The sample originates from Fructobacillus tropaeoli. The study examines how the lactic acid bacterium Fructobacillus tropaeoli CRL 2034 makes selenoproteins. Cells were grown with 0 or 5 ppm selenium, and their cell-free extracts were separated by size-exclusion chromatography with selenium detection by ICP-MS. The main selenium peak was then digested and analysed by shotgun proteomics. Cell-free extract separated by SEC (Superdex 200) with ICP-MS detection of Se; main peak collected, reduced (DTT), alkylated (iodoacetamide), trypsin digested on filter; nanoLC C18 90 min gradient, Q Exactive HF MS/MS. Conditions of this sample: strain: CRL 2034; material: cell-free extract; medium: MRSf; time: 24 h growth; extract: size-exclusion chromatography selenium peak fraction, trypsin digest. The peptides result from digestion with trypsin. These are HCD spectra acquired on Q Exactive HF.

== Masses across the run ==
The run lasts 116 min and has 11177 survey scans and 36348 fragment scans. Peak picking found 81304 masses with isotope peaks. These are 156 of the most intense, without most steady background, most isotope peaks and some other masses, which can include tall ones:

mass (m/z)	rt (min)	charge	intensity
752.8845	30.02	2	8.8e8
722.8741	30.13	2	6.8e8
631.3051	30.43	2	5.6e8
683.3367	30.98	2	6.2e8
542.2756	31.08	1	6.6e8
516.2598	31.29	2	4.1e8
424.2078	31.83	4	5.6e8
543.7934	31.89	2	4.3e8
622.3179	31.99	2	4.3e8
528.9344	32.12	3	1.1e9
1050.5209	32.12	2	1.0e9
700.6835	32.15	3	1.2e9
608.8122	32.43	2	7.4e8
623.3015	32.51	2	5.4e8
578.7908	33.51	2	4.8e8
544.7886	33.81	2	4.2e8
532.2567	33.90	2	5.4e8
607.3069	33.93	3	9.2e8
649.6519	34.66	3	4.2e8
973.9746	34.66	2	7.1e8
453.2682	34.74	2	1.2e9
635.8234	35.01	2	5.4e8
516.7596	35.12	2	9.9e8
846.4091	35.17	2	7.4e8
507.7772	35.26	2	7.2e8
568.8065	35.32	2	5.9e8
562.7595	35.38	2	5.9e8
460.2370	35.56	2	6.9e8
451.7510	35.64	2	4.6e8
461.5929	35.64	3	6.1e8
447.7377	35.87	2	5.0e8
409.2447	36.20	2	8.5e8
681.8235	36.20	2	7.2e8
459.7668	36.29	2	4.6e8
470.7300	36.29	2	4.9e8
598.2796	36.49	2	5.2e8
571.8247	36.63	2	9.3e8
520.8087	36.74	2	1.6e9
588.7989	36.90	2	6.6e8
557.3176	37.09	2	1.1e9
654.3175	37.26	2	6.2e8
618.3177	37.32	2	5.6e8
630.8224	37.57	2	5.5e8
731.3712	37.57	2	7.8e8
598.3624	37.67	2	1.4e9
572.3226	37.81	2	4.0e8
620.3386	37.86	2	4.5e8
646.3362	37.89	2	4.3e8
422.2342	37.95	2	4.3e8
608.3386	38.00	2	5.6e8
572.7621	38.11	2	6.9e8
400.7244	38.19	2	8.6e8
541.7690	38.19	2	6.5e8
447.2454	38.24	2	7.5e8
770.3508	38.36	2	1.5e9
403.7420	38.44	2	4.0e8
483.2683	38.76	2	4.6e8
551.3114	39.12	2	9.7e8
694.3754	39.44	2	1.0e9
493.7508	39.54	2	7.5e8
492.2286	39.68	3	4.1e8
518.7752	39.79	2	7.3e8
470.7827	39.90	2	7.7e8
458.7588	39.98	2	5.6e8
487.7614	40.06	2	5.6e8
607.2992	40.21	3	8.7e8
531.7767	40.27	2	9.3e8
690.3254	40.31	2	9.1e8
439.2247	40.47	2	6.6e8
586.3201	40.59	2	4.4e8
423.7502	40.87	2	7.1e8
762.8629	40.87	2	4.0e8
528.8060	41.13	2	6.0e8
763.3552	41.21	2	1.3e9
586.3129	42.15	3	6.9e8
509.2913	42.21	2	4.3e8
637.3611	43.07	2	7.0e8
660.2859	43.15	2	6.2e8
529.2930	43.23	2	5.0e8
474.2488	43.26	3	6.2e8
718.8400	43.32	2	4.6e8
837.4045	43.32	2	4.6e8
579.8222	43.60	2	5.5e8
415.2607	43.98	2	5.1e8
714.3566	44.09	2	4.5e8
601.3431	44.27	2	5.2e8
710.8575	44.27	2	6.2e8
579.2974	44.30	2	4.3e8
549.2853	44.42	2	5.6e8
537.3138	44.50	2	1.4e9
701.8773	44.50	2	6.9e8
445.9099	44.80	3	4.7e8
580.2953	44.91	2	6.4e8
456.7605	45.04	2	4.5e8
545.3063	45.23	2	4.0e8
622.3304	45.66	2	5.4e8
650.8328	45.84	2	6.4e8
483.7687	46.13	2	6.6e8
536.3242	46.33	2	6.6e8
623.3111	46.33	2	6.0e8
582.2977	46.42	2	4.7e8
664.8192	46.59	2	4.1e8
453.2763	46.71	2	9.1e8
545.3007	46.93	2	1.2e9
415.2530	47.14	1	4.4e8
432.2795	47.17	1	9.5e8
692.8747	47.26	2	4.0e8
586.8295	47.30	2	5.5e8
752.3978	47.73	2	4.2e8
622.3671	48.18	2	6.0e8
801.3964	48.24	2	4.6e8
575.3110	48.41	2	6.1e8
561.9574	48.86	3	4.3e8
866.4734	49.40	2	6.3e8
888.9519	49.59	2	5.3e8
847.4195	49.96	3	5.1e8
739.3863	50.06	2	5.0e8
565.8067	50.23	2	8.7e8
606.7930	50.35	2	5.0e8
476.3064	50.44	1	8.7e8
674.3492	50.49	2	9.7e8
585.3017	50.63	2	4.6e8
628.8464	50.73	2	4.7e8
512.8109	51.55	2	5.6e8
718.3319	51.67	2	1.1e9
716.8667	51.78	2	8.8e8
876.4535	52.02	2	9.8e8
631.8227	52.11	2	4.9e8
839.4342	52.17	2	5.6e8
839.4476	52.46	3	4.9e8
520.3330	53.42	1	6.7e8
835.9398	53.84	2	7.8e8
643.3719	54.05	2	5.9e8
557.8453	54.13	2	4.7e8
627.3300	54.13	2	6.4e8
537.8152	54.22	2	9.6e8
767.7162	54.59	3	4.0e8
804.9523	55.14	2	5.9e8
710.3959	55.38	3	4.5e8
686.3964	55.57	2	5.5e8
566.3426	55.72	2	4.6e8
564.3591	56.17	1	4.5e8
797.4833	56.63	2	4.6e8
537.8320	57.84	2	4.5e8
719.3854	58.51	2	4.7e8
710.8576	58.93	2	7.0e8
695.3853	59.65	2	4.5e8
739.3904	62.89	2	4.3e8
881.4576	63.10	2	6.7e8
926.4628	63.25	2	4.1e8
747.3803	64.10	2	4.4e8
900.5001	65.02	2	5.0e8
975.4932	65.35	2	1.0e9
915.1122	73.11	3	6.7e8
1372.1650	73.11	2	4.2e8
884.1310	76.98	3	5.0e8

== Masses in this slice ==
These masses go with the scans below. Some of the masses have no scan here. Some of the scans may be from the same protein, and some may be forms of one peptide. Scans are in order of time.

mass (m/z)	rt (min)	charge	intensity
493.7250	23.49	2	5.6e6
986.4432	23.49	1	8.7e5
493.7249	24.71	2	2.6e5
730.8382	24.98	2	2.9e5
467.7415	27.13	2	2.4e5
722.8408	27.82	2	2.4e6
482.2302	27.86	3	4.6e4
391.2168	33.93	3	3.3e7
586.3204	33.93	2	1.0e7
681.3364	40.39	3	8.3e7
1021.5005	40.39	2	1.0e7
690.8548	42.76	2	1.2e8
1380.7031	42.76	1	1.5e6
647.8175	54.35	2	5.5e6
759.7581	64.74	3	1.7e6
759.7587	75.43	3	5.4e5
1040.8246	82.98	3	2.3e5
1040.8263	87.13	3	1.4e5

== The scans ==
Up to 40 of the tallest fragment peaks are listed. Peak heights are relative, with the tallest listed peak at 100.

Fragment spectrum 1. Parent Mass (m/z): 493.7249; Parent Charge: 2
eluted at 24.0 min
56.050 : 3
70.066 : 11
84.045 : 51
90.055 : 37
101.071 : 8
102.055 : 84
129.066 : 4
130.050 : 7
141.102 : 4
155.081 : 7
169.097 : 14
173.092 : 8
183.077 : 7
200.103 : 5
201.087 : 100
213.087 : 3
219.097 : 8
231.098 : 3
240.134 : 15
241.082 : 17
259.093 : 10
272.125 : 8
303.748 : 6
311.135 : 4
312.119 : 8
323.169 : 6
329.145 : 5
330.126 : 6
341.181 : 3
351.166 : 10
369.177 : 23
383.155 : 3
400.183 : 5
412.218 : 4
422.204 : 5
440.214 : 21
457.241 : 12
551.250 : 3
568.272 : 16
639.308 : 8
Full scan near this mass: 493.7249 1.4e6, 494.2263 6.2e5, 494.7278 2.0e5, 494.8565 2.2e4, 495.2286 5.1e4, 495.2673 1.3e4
Assignments:
y1+ +A 90.06
y2+ +E 219.10
b2+ +PA 169.10
b3+ +A 240.13
b4+ +E 369.18
b5+ +A 440.21
b6+ +Q 568.27
b7+ +A 639.31
y2-H2O+ 201.09
y3-H2O+ 330.13
b4-H2O+ 351.17
b5-H2O+ 422.20
b6-NH3+ 551.25
a2+ 141.10
a4+ 341.18
a5+ 412.22
int AQ 200.10
int EE-CO 231.10
int EE-H2O 241.08
int EE 259.09
int AAE 272.13
int EAQ-H2O 311.14
int EAQ 329.15
int AEAQ 400.18
P immonium 70.07
E-H2O immonium 84.05
Q immonium 101.07
E immonium 102.06
Ranking:
* PAAEAQAEEA, almost certain
From: Large ribosomal subunit protein uL3 (rplC, A0A3F3H460)

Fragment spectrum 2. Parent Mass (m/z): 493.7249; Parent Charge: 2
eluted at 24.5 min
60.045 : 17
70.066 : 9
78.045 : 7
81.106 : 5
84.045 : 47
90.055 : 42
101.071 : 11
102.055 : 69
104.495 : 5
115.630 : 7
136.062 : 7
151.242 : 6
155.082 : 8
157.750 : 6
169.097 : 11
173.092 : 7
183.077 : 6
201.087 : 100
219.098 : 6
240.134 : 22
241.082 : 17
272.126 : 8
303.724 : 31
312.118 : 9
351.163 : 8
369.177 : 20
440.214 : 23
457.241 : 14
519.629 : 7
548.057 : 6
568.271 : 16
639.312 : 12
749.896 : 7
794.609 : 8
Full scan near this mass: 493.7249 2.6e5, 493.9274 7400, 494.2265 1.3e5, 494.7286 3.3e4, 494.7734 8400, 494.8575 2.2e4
Same precursor as scan 1 and at about the same time. Shared peaks include that scan's b2+, b3+, b4+, b5+, b6+, b7+, y1+ and y2+.
Assignments:
y1+ +A 90.06
y2+ +E 219.10
b2+ +PA 169.10
b3+ +A 240.13
b4+ +E 369.18
b5+ +A 440.21
b6+ +Q 568.27
b7+ +A 639.31
y2-H2O+ 201.09
b4-H2O+ 351.16
int AAE 272.13
P immonium 70.07
E-H2O immonium 84.05
Q immonium 101.07
E immonium 102.06
Ranking:
* PAAEAQAEEA, almost certain
From: Large ribosomal subunit protein uL3 (rplC, A0A3F3H460)

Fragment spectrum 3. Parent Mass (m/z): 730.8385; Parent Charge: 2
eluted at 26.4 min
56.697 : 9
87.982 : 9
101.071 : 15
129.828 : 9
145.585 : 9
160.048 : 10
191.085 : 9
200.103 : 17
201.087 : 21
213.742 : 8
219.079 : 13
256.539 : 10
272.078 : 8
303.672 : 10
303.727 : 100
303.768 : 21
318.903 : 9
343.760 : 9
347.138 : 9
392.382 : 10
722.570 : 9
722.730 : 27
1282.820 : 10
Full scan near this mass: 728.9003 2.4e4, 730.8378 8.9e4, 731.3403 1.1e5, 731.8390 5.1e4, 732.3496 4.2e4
Assignments:
b2+ +M[Oxidation]A 219.08
b4+ +GA 347.14
y2-H2O+ 201.09
a2+ 191.09
Q immonium 101.07
Ranking:
* M[Oxidation]AGAKPAAEAQAEEA, about even
From: Large ribosomal subunit protein uL3 (rplC, A0A3F3H460), if the peptide is right

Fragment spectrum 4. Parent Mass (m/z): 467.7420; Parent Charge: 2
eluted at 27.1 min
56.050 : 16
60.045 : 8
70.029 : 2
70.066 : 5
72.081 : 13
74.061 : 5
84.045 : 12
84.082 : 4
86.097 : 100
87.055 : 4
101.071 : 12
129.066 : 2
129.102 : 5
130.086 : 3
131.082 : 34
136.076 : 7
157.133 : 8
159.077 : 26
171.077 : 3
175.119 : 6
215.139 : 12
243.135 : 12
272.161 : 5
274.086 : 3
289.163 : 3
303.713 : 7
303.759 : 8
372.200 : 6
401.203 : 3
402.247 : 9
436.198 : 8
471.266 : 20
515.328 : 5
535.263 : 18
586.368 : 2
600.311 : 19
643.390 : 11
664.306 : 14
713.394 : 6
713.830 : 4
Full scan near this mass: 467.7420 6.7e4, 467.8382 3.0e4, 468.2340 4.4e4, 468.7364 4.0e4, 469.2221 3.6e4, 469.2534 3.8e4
Assignments:
y1+ +R 175.12
y2+ +N 289.16
y3+ +I 402.25
y4+ +I 515.33
y5+ +A 586.37
y6+ +G 643.39
b3-H2O+ 274.09
S immonium 60.05
L/I immonium 86.10
N immonium 87.06
Ranking:
* GSM[Oxidation]GAIINR, highly likely
From: Large ribosomal subunit protein uL3 (rplC, A0A3F3H460)

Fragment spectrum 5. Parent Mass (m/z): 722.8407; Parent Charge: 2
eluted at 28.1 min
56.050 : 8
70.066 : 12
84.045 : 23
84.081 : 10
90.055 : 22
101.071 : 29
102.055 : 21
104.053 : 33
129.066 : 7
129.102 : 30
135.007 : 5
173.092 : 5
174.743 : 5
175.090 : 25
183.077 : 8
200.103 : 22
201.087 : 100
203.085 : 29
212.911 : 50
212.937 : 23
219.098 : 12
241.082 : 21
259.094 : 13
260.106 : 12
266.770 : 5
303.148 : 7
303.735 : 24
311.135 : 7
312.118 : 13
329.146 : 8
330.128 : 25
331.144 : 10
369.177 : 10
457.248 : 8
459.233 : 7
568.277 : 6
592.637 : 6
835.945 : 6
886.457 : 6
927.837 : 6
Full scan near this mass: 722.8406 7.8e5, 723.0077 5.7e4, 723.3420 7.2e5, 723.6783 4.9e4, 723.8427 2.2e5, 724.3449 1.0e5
Assignments:
y1+ +A 90.06
y2+ +E 219.10
b2+ +MA 203.09
b3+ +G 260.11
b4+ +A 331.14
y2-H2O+ 201.09
y3-H2O+ 330.13
a2+ 175.09
a4+ 303.15
int AG 129.07
int AQ 200.10
int EE-H2O 241.08
int EE 259.09
int EAQ-H2O 311.14
int EAQ 329.15
int PAAE 369.18
int PAAEAQ 568.28
P immonium 70.07
E-H2O immonium 84.05
K-NH3 immonium 84.08
Q immonium 101.07
E immonium 102.06
M immonium 104.05
Ranking:
* MAGAKPAAEAQAEEA, highly likely
From: Large ribosomal subunit protein uL3 (rplC, A0A3F3H460)

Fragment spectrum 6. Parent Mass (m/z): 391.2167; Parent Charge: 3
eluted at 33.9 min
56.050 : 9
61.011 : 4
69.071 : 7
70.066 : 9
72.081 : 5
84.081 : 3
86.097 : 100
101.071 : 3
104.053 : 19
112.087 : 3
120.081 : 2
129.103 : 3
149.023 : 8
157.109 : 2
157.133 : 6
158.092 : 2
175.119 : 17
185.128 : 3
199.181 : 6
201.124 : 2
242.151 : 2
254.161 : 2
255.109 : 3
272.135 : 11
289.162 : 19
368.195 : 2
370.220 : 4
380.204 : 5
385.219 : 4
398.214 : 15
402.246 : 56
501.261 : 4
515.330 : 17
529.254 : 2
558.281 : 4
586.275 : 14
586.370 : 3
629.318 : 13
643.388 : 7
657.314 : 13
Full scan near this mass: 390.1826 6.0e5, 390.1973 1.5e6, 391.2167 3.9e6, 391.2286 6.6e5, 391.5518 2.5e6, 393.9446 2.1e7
Relative to scan 4, this peptide measures about 237.16 Da heavier. Shared peaks include scan 4's y1+, y2+, y3+, y4+, y5+ and y6+.
Assignments:
y1+ +R 175.12
y2+ +N 289.16
y3+ +I 402.25
y4+ +I 515.33
y5+ +A 586.37
y6+ +G 643.39
b2+ +RP 254.16
b4+ +GS 398.21
b5+ +M 529.25
b6+ +G 586.28
b7+ +A 657.31
y1-H2O+ 157.11
y1-NH3+ 158.09
y2-NH3+ 272.14
b4-H2O+ 380.20
a4+ 370.22
a5+ 501.26
a6+ 558.28
a7+ 629.32
int AI-CO 157.13
int AI 185.13
int GAI 242.15
P immonium 70.07
L/I immonium 86.10
M immonium 104.05
R-NH3 immonium 112.09
Ranking:
* RPGSMGAIINR, almost certain
From: Large ribosomal subunit protein uL3 (rplC, A0A3F3H460)

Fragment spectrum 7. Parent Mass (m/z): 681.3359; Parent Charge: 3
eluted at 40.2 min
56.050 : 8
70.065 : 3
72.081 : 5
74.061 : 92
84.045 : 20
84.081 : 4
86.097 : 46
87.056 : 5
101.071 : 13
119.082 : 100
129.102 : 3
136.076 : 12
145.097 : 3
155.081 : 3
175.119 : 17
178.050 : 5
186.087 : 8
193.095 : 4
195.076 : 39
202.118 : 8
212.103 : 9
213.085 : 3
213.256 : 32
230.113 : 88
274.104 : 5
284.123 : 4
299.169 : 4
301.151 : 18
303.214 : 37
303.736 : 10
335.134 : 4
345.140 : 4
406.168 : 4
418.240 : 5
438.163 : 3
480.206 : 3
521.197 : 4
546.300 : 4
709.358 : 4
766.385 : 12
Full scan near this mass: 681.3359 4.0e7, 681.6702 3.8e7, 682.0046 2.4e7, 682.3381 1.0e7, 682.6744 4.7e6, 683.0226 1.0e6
Assignments:
y1+ +R 175.12
y2+ +K 303.21
y3+ +D 418.24
y4+ +Q 546.30
y5+ +Y 709.36
y6+ +G 766.39
b2+ +TQ 230.11
b3+ +A 301.15
b2-H2O+ 212.10
b2-NH3+ 213.09
b3-NH3+ 284.12
a1+ 74.06
a2+ 202.12
int NA 186.09
int TDG 274.10
int NAL 299.17
int GYN 335.13
int ATDG 345.14
Q-NH3 immonium 84.05
K-NH3 immonium 84.08
L/I immonium 86.10
N immonium 87.06
Q immonium 101.07
Y immonium 136.08
Ranking:
* TQATDGYNALQLGYQDKR, highly likely
From: Large ribosomal subunit protein uL3 (rplC, A0A3F3H460)

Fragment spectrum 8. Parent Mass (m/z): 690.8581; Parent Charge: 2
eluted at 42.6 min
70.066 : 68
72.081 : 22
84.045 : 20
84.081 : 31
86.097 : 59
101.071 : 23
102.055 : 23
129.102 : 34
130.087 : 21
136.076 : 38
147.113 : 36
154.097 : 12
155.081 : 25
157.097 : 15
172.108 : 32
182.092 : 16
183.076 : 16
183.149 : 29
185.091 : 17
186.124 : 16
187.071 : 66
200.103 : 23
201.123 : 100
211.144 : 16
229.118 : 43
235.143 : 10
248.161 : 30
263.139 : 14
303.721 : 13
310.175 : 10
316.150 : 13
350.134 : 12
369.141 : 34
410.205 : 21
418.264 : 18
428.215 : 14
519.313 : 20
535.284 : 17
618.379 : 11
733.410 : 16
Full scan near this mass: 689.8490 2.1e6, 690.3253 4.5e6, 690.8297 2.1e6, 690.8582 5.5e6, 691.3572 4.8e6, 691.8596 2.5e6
Assignments:
y1+ +K 147.11
y2+ +T 248.16
y4+ +GI 418.26
y5+ +T 519.31
y6+ +V 618.38
y7+ +D 733.41
b2+ +QA 200.10
y1-H2O+ 129.10
y1-NH3+ 130.09
b2-H2O+ 182.09
b2-NH3+ 183.08
b4-NH3+ 369.14
a1+ 101.07
a2+ 172.11
int DVT 316.15
int GEY 350.13
V immonium 72.08
E-H2O immonium 84.05
K-NH3 immonium 84.08
L/I immonium 86.10
E immonium 102.06
Y immonium 136.08
Ranking:
* QAGEYVDVTGITK, highly likely
From: Large ribosomal subunit protein uL3 (rplC, A0A3F3H460)

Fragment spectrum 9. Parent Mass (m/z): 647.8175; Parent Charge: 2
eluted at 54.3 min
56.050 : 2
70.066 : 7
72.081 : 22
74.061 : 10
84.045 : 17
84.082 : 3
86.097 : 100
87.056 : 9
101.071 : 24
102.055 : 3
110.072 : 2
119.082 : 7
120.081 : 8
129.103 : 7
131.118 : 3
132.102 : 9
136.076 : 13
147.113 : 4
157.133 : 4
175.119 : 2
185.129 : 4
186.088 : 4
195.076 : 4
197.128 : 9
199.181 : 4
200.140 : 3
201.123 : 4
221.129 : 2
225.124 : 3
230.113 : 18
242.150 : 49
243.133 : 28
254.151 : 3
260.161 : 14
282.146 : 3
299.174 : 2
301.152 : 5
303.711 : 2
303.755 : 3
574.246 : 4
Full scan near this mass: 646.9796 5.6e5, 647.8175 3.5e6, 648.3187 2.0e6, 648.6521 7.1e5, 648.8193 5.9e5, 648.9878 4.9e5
Assignments:
y1+ +L 132.10
y2+ +Q 260.16
b2+ +TQ 230.11
b3+ +A 301.15
b6+ +TDG 574.25
y2-H2O+ 242.15
y2-NH3+ 243.13
a1+ 74.06
int AL-CO 157.13
int AL 185.13
int NA 186.09
int NAL 299.17
Q-NH3 immonium 84.05
L/I immonium 86.10
N immonium 87.06
Q immonium 101.07
Y immonium 136.08
Ranking:
* TQATDGYNALQL, more likely than not
From: Large ribosomal subunit protein uL3 (rplC, A0A3F3H460), if the peptide is right

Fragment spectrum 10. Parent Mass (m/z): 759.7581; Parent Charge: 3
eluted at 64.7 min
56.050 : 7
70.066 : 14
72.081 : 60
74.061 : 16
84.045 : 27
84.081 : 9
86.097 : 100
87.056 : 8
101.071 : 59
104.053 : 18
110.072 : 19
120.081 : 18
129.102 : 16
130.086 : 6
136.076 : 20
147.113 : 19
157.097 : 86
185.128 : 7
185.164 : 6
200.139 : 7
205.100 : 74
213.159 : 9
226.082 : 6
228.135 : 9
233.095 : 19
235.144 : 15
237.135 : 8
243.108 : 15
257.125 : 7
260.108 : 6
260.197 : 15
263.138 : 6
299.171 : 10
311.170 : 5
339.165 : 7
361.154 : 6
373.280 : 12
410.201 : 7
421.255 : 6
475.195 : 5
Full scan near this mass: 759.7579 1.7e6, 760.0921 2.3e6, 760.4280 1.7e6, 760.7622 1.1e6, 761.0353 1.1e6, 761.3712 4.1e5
Assignments:
y1+ +K 147.11
y1++ 74.06
y2+ +L 260.20
y3+ +L 373.28
b2+ +TM 233.10
b3+ +Q 361.15
b4+ +N 475.20
y1-H2O+ 129.10
y1-NH3+ 130.09
a2+ 205.10
int IA 185.13
int IV-CO 185.16
int NI-CO 200.14
int IV 213.16
int NI 228.14
int VH 237.14
int QN 243.11
int MQ 260.11
int NIA 299.17
int AIVH 421.26
V immonium 72.08
E-H2O immonium 84.05
K-NH3 immonium 84.08
L/I immonium 86.10
N immonium 87.06
Q immonium 101.07
M immonium 104.05
H immonium 110.07
Ranking:
* TMQNIAIVHVDVENNLLLLK, highly likely
From: Large ribosomal subunit protein uL3 (rplC, A0A3F3H460)

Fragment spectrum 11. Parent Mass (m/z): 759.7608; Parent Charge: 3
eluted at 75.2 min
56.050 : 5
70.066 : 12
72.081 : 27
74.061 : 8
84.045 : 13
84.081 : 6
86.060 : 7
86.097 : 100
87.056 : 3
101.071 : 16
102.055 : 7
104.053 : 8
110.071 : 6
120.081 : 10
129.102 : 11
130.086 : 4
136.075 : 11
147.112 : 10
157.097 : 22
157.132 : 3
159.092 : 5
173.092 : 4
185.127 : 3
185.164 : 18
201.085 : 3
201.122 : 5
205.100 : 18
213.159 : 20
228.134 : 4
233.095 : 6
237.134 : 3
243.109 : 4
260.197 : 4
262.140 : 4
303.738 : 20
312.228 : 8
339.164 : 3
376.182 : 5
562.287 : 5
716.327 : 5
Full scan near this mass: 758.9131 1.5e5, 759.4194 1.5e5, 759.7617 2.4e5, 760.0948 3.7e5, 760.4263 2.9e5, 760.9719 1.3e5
The same precursor as scan 10, but 10 min later. Recurring here: scan 10's b2+, y1+, y1++ and y2+.
Assignments:
y1+ +K 147.11
y1++ 74.06
y2+ +L 260.20
b2+ +TM 233.10
y1-H2O+ 129.10
y1-NH3+ 130.09
a2+ 205.10
int IA-CO 157.13
int IA 185.13
int IV-CO 185.16
int IV 213.16
int NI 228.13
int VH 237.13
int QN 243.11
V immonium 72.08
E-H2O immonium 84.05
K-NH3 immonium 84.08
L/I immonium 86.10
N immonium 87.06
Q immonium 101.07
E immonium 102.06
M immonium 104.05
H immonium 110.07
Ranking:
* TMQNIAIVHVDVENNLLLLK, about even
From: Large ribosomal subunit protein uL3 (rplC, A0A3F3H460), if the peptide is right

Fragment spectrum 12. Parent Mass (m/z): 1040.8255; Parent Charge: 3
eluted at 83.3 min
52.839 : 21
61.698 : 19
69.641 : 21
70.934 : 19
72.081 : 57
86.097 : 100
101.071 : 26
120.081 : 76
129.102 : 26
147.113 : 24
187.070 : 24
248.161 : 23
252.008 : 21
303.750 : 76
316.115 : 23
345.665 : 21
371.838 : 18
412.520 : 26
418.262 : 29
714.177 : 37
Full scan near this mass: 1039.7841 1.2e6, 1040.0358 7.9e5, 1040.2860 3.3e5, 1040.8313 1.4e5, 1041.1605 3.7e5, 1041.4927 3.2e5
Relative to scan 8, the neutral mass is about 1739.75 Da heavier. Recurring here: that scan's y1+, y2+ and y4+.
Assignments:
y1+ +K 147.11
y2+ +T 248.16
y4+ +GI 418.26
b2+ +DA 187.07
b3+ +E 316.12
y1-H2O+ 129.10
V immonium 72.08
L/I immonium 86.10
Q immonium 101.07
F immonium 120.08
Ranking:
* DAEGEYSVGDAIAVDTFQAGEYVDVTGITK, about even
From: Large ribosomal subunit protein uL3 (rplC, A0A3F3H460), if the peptide is right

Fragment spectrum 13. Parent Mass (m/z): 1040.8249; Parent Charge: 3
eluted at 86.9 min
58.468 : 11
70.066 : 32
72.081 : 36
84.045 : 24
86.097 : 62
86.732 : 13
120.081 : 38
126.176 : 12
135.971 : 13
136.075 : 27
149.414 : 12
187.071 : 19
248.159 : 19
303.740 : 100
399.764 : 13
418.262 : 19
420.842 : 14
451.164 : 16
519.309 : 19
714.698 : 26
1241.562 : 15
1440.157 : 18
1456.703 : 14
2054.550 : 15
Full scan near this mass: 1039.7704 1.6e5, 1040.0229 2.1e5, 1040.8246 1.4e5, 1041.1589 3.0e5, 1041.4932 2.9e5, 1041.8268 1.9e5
Compared with scan 8, this peptide measures about 1739.75 Da heavier. The peaks in common include that scan's y2+, y4+ and y5+.
Assignments:
y2+ +TK 248.16
y4+ +GI 418.26
y5+ +T 519.31
b2+ +DA 187.07
V immonium 72.08
E-H2O immonium 84.05
L/I immonium 86.10
F immonium 120.08
Y immonium 136.08
Ranking:
* DAEGEYSVGDAIAVDTFQAGEYVDVTGITK, about even
From: Large ribosomal subunit protein uL3 (rplC, A0A3F3H460), if the peptide is right

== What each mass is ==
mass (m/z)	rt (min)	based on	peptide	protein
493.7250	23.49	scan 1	PAAEAQAEEA	rplC
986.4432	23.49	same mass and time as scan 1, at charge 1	PAAEAQAEEA	rplC
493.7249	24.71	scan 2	PAAEAQAEEA	rplC
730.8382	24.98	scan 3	M[Oxidation]AGAKPAAEAQAEEA (uncertain)	rplC, if the peptide is right
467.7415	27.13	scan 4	GSM[Oxidation]GAIINR	rplC
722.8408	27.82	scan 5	MAGAKPAAEAQAEEA	rplC
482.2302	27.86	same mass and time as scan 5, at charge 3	MAGAKPAAEAQAEEA	rplC
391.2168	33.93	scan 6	RPGSMGAIINR	rplC
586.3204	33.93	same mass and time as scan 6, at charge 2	RPGSMGAIINR	rplC
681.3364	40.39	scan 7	TQATDGYNALQLGYQDKR	rplC
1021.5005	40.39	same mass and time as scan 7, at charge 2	TQATDGYNALQLGYQDKR	rplC
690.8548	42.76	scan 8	QAGEYVDVTGITK	rplC
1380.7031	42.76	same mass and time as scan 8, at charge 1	QAGEYVDVTGITK	rplC
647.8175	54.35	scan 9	TQATDGYNALQL (uncertain)	rplC, if the peptide is right
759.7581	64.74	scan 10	TMQNIAIVHVDVENNLLLLK	rplC
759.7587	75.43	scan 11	TMQNIAIVHVDVENNLLLLK (uncertain)	rplC, if the peptide is right
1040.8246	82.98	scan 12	DAEGEYSVGDAIAVDTFQAGEYVDVTGITK (uncertain)	rplC, if the peptide is right
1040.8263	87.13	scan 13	DAEGEYSVGDAIAVDTFQAGEYVDVTGITK (uncertain)	rplC, if the peptide is right

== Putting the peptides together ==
- Scans 1, 2, 4, 5, 6, 7, 8 and 10: 7 peptides of Large ribosomal subunit protein uL3 (rplC, A0A3F3H460). These scans cover residues 40-57, 102-114, 141-151, 168-187 and 215-229 of its 229 residues. Scans 3, 9, 11, 12 and 13 may belong here too.